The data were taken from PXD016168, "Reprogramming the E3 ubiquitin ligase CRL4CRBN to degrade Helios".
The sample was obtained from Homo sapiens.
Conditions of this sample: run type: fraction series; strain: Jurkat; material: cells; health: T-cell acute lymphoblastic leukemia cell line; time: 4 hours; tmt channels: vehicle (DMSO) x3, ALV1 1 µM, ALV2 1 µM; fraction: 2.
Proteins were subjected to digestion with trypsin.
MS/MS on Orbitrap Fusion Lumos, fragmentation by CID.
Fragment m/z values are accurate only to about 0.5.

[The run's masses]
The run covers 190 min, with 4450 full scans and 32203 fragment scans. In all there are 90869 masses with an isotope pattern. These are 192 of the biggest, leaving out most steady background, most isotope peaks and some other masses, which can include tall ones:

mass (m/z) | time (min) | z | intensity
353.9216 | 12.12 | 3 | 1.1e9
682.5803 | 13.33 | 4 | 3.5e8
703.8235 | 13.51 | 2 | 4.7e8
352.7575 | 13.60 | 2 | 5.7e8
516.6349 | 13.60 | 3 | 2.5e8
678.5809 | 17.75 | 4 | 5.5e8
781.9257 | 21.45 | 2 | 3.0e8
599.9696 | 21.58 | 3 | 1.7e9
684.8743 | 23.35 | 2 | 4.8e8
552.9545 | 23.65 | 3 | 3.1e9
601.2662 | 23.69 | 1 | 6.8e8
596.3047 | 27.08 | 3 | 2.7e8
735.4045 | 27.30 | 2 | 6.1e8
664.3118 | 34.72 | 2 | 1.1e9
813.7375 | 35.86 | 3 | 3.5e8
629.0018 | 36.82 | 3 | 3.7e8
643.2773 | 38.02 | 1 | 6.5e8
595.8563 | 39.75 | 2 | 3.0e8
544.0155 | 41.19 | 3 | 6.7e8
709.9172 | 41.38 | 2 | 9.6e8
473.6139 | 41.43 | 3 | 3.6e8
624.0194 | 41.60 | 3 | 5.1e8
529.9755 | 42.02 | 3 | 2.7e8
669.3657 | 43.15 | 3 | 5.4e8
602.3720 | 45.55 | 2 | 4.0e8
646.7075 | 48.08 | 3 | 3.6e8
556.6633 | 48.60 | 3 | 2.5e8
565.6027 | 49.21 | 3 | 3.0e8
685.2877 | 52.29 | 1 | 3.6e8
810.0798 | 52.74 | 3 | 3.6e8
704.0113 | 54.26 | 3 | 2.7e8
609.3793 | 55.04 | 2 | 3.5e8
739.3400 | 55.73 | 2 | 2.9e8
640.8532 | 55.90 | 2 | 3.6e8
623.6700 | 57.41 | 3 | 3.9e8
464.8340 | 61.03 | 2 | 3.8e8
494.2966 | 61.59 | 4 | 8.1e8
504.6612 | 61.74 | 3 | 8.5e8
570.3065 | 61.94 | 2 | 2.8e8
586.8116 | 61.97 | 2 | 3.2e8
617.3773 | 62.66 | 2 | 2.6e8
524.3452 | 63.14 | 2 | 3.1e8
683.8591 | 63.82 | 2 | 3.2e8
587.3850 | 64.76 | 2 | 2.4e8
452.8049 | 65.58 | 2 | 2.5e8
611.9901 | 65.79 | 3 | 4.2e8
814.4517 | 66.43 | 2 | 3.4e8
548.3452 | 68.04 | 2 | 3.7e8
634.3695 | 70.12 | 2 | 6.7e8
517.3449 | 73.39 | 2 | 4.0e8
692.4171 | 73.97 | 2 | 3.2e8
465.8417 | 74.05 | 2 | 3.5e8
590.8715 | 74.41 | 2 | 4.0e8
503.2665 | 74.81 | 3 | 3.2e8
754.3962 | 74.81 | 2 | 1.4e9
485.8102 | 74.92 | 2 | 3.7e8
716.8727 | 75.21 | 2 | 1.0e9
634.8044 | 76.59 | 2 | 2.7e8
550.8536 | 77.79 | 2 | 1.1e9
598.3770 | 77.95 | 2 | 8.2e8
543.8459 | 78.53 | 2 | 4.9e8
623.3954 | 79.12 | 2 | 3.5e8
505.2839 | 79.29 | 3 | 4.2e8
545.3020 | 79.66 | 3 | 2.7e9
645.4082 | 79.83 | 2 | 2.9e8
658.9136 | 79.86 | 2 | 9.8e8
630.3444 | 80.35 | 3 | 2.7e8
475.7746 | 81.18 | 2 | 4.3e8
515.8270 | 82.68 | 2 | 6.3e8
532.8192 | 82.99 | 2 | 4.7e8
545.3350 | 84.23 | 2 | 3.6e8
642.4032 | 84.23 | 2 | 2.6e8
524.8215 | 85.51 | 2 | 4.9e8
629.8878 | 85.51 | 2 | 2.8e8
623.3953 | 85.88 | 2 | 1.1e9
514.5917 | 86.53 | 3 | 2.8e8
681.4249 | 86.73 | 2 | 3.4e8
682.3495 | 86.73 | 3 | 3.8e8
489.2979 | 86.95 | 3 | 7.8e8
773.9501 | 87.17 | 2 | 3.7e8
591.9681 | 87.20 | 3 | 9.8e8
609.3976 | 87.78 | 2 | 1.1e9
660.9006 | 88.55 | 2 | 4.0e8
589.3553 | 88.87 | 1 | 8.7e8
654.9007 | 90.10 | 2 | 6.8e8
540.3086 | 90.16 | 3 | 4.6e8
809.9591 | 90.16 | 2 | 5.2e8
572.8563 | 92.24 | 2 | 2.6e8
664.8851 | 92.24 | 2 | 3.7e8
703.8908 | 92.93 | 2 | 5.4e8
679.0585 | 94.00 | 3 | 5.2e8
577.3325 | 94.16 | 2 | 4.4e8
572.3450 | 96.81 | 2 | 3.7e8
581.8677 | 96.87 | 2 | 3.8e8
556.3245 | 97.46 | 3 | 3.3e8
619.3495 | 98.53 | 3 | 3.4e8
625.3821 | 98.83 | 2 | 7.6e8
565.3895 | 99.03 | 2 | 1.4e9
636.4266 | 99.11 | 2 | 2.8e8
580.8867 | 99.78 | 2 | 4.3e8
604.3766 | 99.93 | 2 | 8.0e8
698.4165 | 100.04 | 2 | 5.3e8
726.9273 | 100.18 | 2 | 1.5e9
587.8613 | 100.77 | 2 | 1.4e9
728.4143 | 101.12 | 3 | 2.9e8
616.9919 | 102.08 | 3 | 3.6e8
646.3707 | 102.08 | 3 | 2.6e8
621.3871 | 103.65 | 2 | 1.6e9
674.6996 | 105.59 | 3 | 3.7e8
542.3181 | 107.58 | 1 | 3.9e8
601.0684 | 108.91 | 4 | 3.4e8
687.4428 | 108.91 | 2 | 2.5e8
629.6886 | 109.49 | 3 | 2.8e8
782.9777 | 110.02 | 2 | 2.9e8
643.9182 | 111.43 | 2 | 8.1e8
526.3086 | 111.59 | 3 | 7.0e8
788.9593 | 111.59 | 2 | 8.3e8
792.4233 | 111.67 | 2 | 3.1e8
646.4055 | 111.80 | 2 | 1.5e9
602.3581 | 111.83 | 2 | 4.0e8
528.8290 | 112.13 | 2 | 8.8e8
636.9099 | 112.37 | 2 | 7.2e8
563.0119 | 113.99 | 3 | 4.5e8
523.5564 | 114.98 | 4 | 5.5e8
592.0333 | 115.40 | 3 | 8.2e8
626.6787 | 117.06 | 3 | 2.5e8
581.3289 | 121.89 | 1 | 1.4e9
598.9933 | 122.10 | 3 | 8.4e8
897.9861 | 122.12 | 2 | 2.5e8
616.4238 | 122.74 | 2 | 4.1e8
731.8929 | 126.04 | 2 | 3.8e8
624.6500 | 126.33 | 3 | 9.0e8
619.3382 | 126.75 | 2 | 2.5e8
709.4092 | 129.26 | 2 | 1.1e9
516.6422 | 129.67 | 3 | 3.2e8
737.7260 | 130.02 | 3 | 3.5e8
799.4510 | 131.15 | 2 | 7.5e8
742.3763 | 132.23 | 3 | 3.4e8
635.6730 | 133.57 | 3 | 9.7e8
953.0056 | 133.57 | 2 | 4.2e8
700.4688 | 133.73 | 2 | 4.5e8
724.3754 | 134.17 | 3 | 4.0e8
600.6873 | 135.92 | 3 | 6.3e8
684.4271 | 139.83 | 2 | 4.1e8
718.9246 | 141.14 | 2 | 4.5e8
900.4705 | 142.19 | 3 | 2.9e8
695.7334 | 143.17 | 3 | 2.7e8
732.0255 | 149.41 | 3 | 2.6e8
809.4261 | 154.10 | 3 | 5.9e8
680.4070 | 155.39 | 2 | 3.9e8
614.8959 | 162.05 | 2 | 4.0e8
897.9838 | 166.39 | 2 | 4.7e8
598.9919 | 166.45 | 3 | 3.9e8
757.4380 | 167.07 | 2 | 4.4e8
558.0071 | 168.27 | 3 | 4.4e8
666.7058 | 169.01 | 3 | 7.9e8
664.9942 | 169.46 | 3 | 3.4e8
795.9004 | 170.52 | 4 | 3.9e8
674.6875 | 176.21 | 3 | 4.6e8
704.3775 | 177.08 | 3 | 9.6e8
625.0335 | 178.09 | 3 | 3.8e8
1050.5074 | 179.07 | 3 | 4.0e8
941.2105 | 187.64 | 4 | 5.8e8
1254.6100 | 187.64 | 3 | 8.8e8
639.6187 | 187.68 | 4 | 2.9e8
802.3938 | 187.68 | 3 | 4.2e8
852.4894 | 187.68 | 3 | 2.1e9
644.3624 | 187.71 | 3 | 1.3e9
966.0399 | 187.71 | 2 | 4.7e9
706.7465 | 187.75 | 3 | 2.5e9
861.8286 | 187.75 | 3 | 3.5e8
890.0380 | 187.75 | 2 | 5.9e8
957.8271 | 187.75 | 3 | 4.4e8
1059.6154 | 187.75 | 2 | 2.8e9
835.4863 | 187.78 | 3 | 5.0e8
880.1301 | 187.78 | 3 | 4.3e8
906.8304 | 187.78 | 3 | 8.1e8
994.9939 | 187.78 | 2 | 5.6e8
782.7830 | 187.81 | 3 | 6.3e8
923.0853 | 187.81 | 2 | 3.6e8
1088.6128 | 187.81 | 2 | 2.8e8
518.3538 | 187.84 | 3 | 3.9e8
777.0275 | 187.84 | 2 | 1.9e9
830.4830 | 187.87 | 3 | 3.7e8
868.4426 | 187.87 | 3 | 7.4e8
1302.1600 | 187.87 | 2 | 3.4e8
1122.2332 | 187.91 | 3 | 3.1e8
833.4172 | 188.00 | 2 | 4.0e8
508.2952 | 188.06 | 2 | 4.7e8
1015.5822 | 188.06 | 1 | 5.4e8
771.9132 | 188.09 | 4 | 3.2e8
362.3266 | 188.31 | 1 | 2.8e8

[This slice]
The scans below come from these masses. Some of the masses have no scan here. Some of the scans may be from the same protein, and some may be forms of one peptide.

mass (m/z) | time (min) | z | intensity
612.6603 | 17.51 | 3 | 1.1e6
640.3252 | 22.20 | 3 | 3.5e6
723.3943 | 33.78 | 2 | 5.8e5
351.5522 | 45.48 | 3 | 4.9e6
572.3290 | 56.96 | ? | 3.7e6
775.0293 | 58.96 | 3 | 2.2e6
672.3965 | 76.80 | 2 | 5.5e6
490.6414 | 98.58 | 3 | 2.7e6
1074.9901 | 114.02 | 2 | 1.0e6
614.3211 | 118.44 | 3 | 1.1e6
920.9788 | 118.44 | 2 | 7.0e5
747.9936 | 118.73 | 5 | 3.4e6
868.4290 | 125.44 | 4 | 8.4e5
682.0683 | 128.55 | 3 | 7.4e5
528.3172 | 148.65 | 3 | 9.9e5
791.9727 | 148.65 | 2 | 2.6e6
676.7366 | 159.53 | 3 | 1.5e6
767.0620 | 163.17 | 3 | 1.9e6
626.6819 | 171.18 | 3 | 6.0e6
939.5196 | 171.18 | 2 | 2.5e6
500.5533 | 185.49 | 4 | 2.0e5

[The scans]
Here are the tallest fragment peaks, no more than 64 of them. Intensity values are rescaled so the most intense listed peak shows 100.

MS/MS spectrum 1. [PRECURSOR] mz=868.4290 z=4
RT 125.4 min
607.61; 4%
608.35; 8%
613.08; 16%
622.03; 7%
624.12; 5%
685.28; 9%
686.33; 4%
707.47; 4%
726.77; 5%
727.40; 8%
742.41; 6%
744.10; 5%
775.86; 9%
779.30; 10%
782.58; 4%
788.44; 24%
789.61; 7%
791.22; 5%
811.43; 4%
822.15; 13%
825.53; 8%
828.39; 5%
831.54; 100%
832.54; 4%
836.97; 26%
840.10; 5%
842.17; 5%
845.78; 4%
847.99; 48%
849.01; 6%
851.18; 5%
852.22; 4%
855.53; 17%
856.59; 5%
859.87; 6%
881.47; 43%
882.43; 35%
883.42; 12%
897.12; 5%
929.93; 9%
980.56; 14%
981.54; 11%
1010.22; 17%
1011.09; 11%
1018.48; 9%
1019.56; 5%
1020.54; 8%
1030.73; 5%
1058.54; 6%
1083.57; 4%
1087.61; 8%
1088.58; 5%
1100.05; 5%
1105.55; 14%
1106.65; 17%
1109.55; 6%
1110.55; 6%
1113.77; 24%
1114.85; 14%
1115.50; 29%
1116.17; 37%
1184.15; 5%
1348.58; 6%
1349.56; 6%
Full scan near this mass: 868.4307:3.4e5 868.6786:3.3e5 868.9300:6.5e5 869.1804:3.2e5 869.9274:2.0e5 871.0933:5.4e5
Putative peptide: (tmt)-SGPEAALYSHPLPESC(cam)LGEHEVPVPSYYR
P(correct): 0.99
From: Homeobox protein Hox-C10 (HOXC10, Q9NYD6)
Peak identities: 685.28 y5, 686.33 y5+i, 742.41 b6, 788.44 b20^3, 840.10 b14^2, 855.53 b7, 856.59 b7+i, 881.47 y7, 980.56 y8, 981.54 y8+i, 1010.22 y17^2, 1018.48 b8, 1019.56 b8+i, 1087.61 b9-H2O, 1088.58 b9-H2O+i, 1105.55 b9, 1109.55 y9, 1115.50 y19^2

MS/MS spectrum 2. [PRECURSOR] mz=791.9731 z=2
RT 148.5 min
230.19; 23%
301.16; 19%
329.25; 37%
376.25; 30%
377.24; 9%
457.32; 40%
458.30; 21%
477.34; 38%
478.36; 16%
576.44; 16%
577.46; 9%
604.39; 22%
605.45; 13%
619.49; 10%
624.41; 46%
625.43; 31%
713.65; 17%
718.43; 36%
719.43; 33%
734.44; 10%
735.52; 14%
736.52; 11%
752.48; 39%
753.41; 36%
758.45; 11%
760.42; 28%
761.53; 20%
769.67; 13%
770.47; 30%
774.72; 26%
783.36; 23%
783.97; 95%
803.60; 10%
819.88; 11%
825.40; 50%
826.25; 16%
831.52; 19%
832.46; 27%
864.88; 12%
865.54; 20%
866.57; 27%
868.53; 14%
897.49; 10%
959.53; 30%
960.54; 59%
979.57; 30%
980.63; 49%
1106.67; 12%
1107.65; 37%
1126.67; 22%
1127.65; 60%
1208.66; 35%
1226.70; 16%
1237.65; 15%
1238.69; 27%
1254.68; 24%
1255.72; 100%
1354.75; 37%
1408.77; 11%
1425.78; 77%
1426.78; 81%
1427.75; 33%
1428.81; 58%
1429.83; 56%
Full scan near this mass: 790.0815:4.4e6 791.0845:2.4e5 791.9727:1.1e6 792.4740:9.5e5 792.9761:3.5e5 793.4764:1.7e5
Putative peptide: (tmt)-VQFNLQFTK(tmt)
P(correct): 0.99
From: Spindle assembly abnormal protein 6 homolog (SASS6, Q6UVJ0)
Peak identities: 301.16 a1, 329.25 b1, 376.25 y1, 377.24 y1+i, 457.32 b2, 477.34 y2, 478.36 y2+i, 576.44 a3, 604.39 b3, 624.41 y3, 718.43 b4, 734.44 y4-H2O, 735.52 y4-NH3, 752.48 y4, 831.52 b5, 865.54 y5, 959.53 b6, 979.57 y6, 1106.67 b7, 1126.67 y7, 1237.65 y8-NH3, 1254.68 y8

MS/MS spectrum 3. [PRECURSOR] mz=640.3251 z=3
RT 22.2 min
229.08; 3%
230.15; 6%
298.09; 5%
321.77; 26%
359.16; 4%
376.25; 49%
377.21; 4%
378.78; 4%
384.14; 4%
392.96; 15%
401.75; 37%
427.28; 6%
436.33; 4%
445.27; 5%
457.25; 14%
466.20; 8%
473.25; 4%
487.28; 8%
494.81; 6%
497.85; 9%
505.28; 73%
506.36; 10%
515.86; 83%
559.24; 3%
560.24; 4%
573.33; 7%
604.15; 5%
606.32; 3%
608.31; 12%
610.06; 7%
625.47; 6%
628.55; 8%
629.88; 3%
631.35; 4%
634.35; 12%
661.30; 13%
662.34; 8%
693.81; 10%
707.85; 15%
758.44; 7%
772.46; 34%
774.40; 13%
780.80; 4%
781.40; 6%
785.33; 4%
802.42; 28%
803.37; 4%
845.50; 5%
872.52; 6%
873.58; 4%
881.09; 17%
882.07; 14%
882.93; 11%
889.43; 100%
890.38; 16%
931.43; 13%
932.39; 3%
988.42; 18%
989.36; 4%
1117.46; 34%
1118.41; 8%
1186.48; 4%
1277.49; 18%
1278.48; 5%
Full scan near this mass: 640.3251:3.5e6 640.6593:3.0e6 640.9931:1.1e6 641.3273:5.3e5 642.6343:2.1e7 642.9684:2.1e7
Putative peptide: (tmt)-ENSTLDVEC(cam)HEK(tmt)
P(correct): 0.99
From: Spindle assembly abnormal protein 6 homolog (SASS6, Q6UVJ0)
Peak identities: 321.77 y3^2, 359.16 b1, 376.25 y1, 377.21 y1+i, 401.75 y4^2, 436.33 b6-H2O^2, 466.20 y5^2, 473.25 b2, 487.28 y2-H2O, 494.81 b7^2, 505.28 y2, 506.36 y2+i, 515.86 y6^2, 559.24 b8^2, 560.24 b3, 573.33 y7^2, 629.88 y8^2, 634.35 parent-H2O^3, 661.30 b4, 707.85 b10^2, 772.46 b11^2, 774.40 b5, 780.80 y11^2, 785.33 y4-NH3, 802.42 y4, 803.37 y4+i, 889.43 b6, 890.38 b6+i, 931.43 y5, 932.39 y5+i, 988.42 b7, 989.36 b7+i, 1117.46 b8, 1118.41 b8+i, 1277.49 b9, 1278.48 b9+i

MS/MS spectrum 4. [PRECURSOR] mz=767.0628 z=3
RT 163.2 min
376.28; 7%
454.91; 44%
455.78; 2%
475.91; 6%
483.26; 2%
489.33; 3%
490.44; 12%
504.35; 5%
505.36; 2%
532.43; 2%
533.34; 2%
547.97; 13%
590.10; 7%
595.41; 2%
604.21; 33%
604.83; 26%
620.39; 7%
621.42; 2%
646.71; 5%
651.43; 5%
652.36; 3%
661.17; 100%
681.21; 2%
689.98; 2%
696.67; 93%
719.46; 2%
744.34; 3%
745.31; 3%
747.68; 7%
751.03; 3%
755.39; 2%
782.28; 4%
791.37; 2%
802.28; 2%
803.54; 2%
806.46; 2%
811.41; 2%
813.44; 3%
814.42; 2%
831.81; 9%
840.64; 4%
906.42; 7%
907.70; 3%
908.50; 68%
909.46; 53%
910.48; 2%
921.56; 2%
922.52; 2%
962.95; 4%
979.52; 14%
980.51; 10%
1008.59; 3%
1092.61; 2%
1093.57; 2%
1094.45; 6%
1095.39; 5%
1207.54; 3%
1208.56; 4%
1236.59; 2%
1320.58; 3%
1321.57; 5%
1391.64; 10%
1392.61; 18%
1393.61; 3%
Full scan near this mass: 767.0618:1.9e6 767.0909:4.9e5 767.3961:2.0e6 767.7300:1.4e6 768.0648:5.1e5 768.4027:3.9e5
Putative peptide: (tmt)-EEAGDAYELLAPC(cam)FQK(tmt)
P(correct): 0.99
From: Tonsoku-like protein (TONSL, Q96HA7)
Peak identities: 376.28 y1, 454.91 y5^2, 490.44 y6^2, 504.35 y2, 505.36 y2+i, 547.97 b8^2, 604.21 b9^2, 651.43 y3, 661.17 b10^2, 696.67 b11^2, 811.41 y4, 906.42 y14^2, 908.50 y5, 979.52 y6, 980.51 y6+i, 1092.61 y7, 1093.57 y7+i, 1094.45 b8, 1095.39 b8+i, 1207.54 b9, 1320.58 b10, 1391.64 b11

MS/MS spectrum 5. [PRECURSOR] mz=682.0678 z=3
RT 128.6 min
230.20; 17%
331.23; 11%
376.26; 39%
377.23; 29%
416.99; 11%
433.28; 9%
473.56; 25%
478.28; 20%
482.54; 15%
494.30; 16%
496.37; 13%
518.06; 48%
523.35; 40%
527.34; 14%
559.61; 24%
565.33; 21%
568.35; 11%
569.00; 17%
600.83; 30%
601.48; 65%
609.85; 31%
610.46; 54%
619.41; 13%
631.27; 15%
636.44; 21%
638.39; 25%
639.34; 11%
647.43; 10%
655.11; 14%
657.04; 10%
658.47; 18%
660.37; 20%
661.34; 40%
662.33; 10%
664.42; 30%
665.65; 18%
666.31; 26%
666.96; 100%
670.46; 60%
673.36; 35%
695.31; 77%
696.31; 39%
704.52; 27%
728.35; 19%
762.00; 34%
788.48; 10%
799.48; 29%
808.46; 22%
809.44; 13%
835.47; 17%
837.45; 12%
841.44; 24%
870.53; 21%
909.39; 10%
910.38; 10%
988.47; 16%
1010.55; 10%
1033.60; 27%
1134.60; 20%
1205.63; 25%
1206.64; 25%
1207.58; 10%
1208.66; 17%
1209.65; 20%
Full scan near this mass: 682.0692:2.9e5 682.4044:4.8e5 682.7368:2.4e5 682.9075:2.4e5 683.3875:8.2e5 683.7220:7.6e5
Putative peptide: (tmt)-AIIHVSLATTLGDM(ox)K(tmt)
P(correct): 0.99
From: Tonsoku-like protein (TONSL, Q96HA7)
Peak identities: 376.26 y1, 482.54 b7^2, 518.06 b8^2, 523.35 y2, 527.34 b3, 568.35 b9^2, 609.85 b10-H2O^2, 636.44 a4, 638.39 y3, 639.34 y3+i, 664.42 b4, 695.31 y4, 696.31 y4+i, 808.46 y5, 809.44 y5+i, 909.39 y6, 1010.55 y7

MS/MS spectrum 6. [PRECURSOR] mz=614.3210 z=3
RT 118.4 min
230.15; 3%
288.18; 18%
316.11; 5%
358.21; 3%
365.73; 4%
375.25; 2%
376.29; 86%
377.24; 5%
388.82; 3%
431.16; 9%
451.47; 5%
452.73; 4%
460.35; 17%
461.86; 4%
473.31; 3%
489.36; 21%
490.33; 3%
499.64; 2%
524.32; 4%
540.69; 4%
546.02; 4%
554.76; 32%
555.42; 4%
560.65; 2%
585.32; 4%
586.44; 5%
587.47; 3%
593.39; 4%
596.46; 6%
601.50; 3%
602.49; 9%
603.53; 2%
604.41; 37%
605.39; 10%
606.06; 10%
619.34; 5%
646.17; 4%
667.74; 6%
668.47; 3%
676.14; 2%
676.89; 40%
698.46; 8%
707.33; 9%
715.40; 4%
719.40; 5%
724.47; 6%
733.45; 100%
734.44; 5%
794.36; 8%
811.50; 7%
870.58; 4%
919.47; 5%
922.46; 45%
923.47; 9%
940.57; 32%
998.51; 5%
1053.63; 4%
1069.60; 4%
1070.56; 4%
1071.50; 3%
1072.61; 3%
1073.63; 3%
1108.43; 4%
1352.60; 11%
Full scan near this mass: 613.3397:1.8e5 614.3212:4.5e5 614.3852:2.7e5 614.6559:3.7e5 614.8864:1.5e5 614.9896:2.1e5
Putative peptide: (tmt)-NFDTSQWEDIK(tmt)
P(correct): 0.99
From: E3 ubiquitin-protein ligase TRIM13 (TRIM13, O60858)
Peak identities: 376.29 y1, 377.24 y1+i, 388.82 b5-H2O^2, 452.73 b6-H2O^2, 460.35 y5^2, 461.86 b6^2, 473.31 b2-H2O, 489.36 y2, 490.33 y2+i, 524.32 y6^2, 554.76 b7^2, 586.44 y3-H2O, 604.41 y3, 605.39 y3+i, 619.34 b8^2, 676.89 b9^2, 707.33 b4, 715.40 y4-H2O, 724.47 b10-H2O^2, 733.45 y4, 734.44 y4+i, 794.36 b5, 919.47 y5, 922.46 b6, 923.47 b6+i, 1108.43 b7, 1352.60 b9

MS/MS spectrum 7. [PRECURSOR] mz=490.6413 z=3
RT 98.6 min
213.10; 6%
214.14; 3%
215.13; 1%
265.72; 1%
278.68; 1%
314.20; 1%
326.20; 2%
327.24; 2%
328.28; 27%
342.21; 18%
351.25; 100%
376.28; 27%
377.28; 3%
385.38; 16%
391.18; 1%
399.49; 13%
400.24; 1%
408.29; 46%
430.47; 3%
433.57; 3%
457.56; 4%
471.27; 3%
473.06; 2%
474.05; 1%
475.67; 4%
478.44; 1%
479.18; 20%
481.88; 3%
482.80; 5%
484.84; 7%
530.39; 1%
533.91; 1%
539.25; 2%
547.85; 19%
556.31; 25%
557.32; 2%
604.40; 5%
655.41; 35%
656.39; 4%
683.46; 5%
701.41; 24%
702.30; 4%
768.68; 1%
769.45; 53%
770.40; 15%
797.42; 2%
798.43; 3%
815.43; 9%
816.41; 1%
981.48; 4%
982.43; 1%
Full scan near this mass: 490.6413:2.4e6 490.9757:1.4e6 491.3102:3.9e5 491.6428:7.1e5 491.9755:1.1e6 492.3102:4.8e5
Putative peptide: (tmt)-INVVNPDLK(tmt)
P(correct): 0.99
From: HSPB1-associated protein 1 (HSPBAP1, Q96EW2)
Peak identities: 328.28 b4^2, 342.21 y4-H2O^2, 351.25 y4^2, 376.28 y1, 377.28 y1+i, 385.38 b5^2, 399.49 y5-H2O^2, 408.29 y5^2, 471.27 y2-H2O, 484.84 parent-H2O^3, 547.85 b8^2, 556.31 b3, 557.32 b3+i, 604.40 y3, 655.41 b4, 656.39 b4+i, 683.46 y4-H2O, 701.41 y4, 702.30 y4+i, 769.45 b5, 770.40 b5+i, 798.43 y5-NH3, 815.43 y5, 816.41 y5+i, 981.48 b7, 982.43 b7+i

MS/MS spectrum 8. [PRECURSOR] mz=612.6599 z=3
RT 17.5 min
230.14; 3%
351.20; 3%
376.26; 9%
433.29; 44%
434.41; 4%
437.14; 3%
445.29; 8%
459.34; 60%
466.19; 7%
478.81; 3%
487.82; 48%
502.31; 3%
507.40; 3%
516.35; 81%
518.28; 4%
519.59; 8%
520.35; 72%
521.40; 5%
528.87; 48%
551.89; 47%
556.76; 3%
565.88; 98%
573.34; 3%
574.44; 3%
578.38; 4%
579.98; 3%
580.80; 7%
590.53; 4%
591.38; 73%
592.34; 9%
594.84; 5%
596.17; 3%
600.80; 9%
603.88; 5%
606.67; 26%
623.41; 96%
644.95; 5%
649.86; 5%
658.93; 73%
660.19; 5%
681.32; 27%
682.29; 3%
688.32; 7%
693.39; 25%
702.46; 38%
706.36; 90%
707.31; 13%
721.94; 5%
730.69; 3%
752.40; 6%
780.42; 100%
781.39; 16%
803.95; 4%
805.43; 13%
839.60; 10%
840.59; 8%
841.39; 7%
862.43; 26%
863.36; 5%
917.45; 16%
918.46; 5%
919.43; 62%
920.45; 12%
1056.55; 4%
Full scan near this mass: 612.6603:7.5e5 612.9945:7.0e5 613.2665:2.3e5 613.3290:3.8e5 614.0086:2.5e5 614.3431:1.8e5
Putative peptide: (tmt)-NSSYVHGGVDASGK(tmt)
P(correct): 0.99
From: Ras GTPase-activating protein-binding protein 2 (G3BP2, Q9UN86)
Peak identities: 376.26 y1, 433.29 y2, 434.41 y2+i, 459.34 b6^2, 487.82 b7^2, 502.31 y3-H2O, 516.35 b8^2, 518.28 b3, 520.35 y3, 521.40 y3+i, 528.87 y9^2, 565.88 b9^2, 573.34 y4-H2O, 578.38 y10^2, 591.38 y4, 592.34 y4+i, 606.67 parent-H2O^3, 623.41 b10^2, 658.93 b11^2, 681.32 b4, 682.29 b4+i, 688.32 y5-H2O, 693.39 b12-H2O^2, 702.46 b12^2, 706.36 y5, 707.31 y5+i, 752.40 a5, 780.42 b5, 781.39 b5+i, 805.43 y6, 862.43 y7, 863.36 y7+i, 917.45 b6, 918.46 b6+i, 919.43 y8, 920.45 y8+i, 1056.55 y9

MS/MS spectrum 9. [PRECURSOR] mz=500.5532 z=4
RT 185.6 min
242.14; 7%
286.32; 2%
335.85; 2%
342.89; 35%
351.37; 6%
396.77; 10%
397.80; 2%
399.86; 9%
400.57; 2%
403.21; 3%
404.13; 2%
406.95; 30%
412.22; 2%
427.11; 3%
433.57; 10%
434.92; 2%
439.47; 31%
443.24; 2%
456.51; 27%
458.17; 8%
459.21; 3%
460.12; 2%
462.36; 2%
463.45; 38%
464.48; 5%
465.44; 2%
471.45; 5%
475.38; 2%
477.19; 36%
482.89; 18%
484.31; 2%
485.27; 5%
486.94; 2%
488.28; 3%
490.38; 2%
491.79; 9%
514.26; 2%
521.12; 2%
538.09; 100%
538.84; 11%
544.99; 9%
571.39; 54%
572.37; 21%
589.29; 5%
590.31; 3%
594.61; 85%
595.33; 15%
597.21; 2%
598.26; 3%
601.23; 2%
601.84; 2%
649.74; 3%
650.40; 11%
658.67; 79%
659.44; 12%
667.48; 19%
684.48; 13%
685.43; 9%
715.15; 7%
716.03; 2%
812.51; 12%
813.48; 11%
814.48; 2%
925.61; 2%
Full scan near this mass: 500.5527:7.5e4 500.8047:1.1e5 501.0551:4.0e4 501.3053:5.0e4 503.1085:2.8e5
Putative peptide: (tmt)-DLLLQLYLQRPELR
P(correct): 0.99
From: Integrator complex subunit 1 (INTS1, Q8N201)
Peak identities: 342.89 b4^2, 396.77 y9^3, 399.86 y6^2, 406.95 b5^2, 439.47 y10^3, 456.51 y7^2, 458.17 b2, 459.21 b2+i, 463.45 b6^2, 477.19 y11^3, 538.09 y8^2, 544.99 b7^2, 571.39 b3, 572.37 b3+i, 594.61 y9^2, 658.67 y10^2, 684.48 b4, 715.15 y11^2, 812.51 b5, 925.61 b6

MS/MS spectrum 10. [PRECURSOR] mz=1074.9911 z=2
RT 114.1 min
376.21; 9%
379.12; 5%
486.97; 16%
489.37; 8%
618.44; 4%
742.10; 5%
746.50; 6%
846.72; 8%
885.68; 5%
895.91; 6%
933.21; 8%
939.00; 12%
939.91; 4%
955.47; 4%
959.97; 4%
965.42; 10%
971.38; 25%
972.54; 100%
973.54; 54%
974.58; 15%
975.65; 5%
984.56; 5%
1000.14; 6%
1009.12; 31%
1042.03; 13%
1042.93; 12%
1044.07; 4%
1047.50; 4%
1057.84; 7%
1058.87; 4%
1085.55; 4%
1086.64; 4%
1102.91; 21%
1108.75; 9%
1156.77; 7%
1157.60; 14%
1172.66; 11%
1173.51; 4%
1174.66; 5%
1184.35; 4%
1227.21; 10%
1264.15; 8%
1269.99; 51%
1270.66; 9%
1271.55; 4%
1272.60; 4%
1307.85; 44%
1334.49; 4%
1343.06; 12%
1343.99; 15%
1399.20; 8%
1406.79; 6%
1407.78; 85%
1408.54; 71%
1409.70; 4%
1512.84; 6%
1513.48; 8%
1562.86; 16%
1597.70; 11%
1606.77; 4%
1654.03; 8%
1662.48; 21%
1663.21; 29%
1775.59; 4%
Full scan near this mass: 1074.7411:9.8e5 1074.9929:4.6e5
Putative peptide: no confident match

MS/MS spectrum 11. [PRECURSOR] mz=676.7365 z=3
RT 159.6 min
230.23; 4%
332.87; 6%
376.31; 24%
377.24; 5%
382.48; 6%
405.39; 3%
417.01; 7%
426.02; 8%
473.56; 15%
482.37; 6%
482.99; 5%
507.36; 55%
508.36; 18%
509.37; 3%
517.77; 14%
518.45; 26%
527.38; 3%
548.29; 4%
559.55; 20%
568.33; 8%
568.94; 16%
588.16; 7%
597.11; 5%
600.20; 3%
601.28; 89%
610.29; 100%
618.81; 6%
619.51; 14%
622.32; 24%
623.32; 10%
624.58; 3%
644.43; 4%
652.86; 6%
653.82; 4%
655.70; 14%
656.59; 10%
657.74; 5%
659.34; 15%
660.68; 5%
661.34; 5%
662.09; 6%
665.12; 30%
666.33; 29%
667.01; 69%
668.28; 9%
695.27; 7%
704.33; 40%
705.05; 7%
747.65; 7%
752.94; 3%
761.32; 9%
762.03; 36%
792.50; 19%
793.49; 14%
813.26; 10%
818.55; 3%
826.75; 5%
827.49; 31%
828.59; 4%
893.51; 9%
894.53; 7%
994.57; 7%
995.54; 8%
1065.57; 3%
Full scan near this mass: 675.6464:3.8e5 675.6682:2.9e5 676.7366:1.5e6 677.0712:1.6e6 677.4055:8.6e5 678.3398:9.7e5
Relative to scan 5, the neutral mass is about 15.99 Da lighter. Shared peaks include scan 5's b3, b7^2, b8^2, b9^2 and y1. Shifted by that mass: scan 5's y2 to 507.36, y3 to 622.32, y5 to 792.50, y6 to 893.51, y7 to 994.57.
Putative peptide: (tmt)-AIIHVSLATTLGDMK(tmt)
P(correct): 0.99
From: Tonsoku-like protein (TONSL, Q96HA7)
Peak identities: 332.87 b4^2, 376.31 y1, 377.24 y1+i, 382.48 b5^2, 473.56 b7-H2O^2, 482.37 b7^2, 507.36 y2, 508.36 y2+i, 517.77 b8^2, 527.38 b3, 559.55 b9-H2O^2, 568.33 b9^2, 618.81 b10^2, 622.32 y3, 623.32 y3+i, 661.34 y4-H2O, 704.33 b12^2, 761.32 b13^2, 792.50 y5, 893.51 y6, 994.57 y7, 1065.57 y8

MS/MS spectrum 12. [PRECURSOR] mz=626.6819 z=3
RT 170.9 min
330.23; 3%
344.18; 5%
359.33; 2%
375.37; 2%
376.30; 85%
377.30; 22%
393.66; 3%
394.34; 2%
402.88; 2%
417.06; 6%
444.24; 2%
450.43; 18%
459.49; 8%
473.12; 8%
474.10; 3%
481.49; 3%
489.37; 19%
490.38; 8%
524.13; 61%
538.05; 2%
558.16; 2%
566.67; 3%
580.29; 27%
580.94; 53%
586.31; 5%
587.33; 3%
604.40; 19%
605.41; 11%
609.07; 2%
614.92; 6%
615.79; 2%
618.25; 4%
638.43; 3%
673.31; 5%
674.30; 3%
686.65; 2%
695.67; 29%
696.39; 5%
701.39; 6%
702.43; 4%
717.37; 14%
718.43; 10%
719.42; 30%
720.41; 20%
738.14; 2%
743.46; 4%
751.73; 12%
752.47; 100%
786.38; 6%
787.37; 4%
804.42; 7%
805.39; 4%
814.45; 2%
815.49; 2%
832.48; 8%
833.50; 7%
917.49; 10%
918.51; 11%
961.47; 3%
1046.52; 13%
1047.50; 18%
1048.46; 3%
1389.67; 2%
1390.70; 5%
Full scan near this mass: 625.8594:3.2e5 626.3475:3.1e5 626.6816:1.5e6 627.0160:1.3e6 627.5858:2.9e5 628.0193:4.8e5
Putative peptide: (tmt)-DVC(cam)ISLEIDDLK(tmt)
P(correct): 0.99
From: Eukaryotic translation initiation factor 3 subunit J (EIF3J, O75822)
Peak identities: 376.30 y1, 377.30 y1+i, 444.24 b2, 450.43 b6-H2O^2, 459.49 b6^2, 481.49 y6^2, 489.37 y2, 490.38 y2+i, 524.13 b7^2, 538.05 y7^2, 580.29 b8^2, 604.40 y3, 695.67 b10^2, 701.39 y4-H2O, 717.37 b4, 719.42 y4, 751.73 b11^2, 786.38 b5-H2O, 804.42 b5, 805.39 b5+i, 814.45 y5-H2O, 832.48 y5, 917.49 b6, 961.47 y6, 1046.52 b7, 1389.67 b10

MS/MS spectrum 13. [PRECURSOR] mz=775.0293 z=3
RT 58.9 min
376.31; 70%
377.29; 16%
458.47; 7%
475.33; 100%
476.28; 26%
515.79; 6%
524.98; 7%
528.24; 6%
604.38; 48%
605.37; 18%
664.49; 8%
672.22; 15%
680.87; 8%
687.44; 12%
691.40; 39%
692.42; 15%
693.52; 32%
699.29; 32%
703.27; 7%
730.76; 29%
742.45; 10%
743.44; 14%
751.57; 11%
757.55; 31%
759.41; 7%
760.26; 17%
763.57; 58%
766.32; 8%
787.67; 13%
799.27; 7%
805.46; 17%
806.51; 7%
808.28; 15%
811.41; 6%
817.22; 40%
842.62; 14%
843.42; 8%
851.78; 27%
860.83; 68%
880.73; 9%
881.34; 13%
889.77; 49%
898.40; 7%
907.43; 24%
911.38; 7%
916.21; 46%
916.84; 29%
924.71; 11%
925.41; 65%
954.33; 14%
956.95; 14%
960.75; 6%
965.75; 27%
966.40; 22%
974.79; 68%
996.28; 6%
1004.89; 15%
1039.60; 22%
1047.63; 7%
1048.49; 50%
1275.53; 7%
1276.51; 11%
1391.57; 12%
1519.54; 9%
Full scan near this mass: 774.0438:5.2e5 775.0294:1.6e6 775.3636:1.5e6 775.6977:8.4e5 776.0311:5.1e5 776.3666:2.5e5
Putative peptide: DISTEGFC(cam)HLDDQNSEVK(tmt)
P(correct): 0.99
From: Nucleic acid dioxygenase ALKBH1 (ALKBH1, Q13686)
Peak identities: 376.31 y1, 377.29 y1+i, 475.33 y2, 476.28 y2+i, 528.24 b5-H2O, 604.38 y3, 605.37 y3+i, 691.40 y4, 692.42 y4+i, 699.29 y16^3, 760.26 b13^2, 787.67 y11^2, 805.46 y5, 806.51 y5+i, 808.28 b14-NH3^2 or b14-H2O^2, 817.22 b14^2, 860.83 y12^2 or b15^2, 889.77 y13^2, 924.71 b16^2, 954.33 y14^2, 974.79 b17^2, 1004.89 y15^2, 1048.49 y7, 1275.53 b11, 1276.51 y9

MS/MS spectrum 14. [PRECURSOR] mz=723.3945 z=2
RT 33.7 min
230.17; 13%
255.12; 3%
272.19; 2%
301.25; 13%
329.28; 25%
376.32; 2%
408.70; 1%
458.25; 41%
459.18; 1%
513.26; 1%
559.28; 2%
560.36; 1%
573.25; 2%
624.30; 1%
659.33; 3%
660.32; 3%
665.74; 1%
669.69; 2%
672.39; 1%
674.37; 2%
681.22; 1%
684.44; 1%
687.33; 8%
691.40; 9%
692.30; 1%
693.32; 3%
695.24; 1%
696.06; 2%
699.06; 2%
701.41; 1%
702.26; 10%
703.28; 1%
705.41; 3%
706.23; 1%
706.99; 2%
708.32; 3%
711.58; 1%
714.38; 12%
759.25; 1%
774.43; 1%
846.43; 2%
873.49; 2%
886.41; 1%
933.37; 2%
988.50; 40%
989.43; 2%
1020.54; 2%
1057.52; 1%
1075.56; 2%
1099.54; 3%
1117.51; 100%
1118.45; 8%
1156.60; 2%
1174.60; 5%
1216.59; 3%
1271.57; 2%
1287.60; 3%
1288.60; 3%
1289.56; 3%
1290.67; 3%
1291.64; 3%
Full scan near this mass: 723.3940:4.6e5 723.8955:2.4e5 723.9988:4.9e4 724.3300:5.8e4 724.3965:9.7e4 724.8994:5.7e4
Putative peptide: (tmt)-VPSSSSVDSVPR
P(correct): 0.99
From: Enhancer of polycomb homolog 1 (EPC1, Q9H2F5)
Peak identities: 255.12 y2-NH3, 272.19 y2, 301.25 a1, 329.28 b1, 458.25 y4, 459.18 y4+i, 659.33 a5, 687.33 b5, 714.38 parent-H2O^2, 774.43 b6, 873.49 b7, 933.37 y9, 988.50 b8, 989.43 b8+i, 1020.54 y10, 1075.56 b9, 1099.54 y11-H2O, 1117.51 y11, 1118.45 y11+i, 1156.60 b10-H2O, 1174.60 b10

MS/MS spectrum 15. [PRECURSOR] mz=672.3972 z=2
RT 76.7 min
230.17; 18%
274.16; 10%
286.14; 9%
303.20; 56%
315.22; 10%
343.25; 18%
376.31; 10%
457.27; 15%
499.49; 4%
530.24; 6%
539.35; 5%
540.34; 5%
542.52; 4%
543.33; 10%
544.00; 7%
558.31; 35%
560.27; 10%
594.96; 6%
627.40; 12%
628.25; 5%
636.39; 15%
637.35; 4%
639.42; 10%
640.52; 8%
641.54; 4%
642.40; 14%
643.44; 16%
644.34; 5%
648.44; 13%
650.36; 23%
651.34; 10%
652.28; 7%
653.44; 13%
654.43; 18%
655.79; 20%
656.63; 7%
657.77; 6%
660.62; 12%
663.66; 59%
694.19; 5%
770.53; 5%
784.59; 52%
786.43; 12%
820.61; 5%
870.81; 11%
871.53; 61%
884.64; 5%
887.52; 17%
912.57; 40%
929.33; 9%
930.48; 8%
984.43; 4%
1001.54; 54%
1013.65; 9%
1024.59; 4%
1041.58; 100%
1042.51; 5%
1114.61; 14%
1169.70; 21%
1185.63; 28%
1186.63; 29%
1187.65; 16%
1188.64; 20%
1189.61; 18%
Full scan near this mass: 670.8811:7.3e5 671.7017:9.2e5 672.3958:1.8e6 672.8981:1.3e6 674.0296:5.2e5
Putative peptide: (tmt)-LNTILQEQR
P(correct): 0.99
From: E3 ubiquitin-protein ligase TRIM13 (TRIM13, O60858)
Peak identities: 286.14 y2-NH3, 303.20 y2, 315.22 a1, 343.25 b1, 457.27 b2, 530.24 a3, 540.34 b3-H2O, 543.33 y4-NH3, 558.31 b3, 560.27 y4, 643.44 a4, 653.44 b4-H2O, 654.43 b4-NH3, 663.66 parent-H2O^2, 784.59 b5, 786.43 y6, 884.64 a6, 887.52 y7, 912.57 b6, 984.43 y8-NH3, 1001.54 y8, 1013.65 a7, 1024.59 b7-NH3, 1041.58 b7, 1042.51 b7+i, 1169.70 b8

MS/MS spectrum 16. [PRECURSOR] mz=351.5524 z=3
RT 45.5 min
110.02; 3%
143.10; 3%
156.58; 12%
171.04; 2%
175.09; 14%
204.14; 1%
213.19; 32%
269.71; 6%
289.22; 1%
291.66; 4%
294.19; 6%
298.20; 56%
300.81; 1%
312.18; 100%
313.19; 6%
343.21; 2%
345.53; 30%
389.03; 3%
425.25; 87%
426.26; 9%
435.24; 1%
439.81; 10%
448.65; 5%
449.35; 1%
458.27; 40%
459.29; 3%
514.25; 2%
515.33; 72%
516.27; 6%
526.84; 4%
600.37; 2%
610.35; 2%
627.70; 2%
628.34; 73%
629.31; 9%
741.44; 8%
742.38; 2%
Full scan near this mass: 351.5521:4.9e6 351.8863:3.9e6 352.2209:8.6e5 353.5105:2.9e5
Putative peptide: (tmt)-LDGLIHR
P(correct): 0.99
From: Integrator complex subunit 1 (INTS1, Q8N201)
Peak identities: 110.02 H immonium, 156.58 y2^2, 175.09 y1, 213.19 y3^2, 269.71 y4^2, 294.19 y2-H2O, 298.20 y5^2, 312.18 y2, 343.21 b1, 345.53 parent-H2O^3, 425.25 y3, 426.26 y3+i, 439.81 b6^2, 458.27 b2, 459.29 b2+i, 515.33 b3, 516.27 b3+i, 610.35 b4-H2O, 628.34 b4, 629.31 b4+i, 741.44 b5, 742.38 b5+i

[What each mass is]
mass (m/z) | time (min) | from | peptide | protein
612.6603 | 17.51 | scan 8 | (tmt)-NSSYVHGGVDASGK(tmt) | G3BP2
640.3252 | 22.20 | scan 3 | (tmt)-ENSTLDVEC(cam)HEK(tmt) | SASS6
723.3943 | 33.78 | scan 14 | (tmt)-VPSSSSVDSVPR | EPC1
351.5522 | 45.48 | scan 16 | (tmt)-LDGLIHR | INTS1
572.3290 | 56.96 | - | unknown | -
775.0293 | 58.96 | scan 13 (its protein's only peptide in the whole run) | DISTEGFC(cam)HLDDQNSEVK(tmt) | ALKBH1 (rests on one peptide)
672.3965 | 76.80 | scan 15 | (tmt)-LNTILQEQR | TRIM13
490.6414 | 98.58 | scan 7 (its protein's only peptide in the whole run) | (tmt)-INVVNPDLK(tmt) | HSPBAP1 (rests on one peptide)
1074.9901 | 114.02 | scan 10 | unknown | -
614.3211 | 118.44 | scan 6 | (tmt)-NFDTSQWEDIK(tmt) | TRIM13
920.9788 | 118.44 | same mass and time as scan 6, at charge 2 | (tmt)-NFDTSQWEDIK(tmt) | TRIM13
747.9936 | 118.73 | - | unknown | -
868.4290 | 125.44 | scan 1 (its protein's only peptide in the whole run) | (tmt)-SGPEAALYSHPLPESC(cam)LGEHEVPVPSYYR | HOXC10 (rests on one peptide)
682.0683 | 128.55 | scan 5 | (tmt)-AIIHVSLATTLGDM(ox)K(tmt) | TONSL
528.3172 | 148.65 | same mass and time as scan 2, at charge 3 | (tmt)-VQFNLQFTK(tmt) | SASS6
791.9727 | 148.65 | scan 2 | (tmt)-VQFNLQFTK(tmt) | SASS6
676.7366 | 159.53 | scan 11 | (tmt)-AIIHVSLATTLGDMK(tmt) | TONSL
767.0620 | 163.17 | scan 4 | (tmt)-EEAGDAYELLAPC(cam)FQK(tmt) | TONSL
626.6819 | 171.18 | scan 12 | (tmt)-DVC(cam)ISLEIDDLK(tmt) | EIF3J
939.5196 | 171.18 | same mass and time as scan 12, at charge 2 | (tmt)-DVC(cam)ISLEIDDLK(tmt) | EIF3J
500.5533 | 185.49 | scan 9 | (tmt)-DLLLQLYLQRPELR | INTS1

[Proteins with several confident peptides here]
- Scans 2 and 3: 2 peptides of Spindle assembly abnormal protein 6 homolog (SASS6, Q6UVJ0). These scans cover residues 302-313 and 559-567 of its 657 residues.
- Scans 4, 5 and 11: 2 peptides of Tonsoku-like protein (TONSL, Q96HA7). These scans cover residues 352-366 and 401-416 of its 1378 residues.
- Scans 6 and 15: 2 peptides of E3 ubiquitin-protein ligase TRIM13 (TRIM13, O60858). These scans cover residues 222-230 and 280-290 of its 407 residues.
- Scans 9 and 16: 2 peptides of Integrator complex subunit 1 (INTS1, Q8N201). These scans cover residues 1801-1814 and 1835-1841 of its 2190 residues.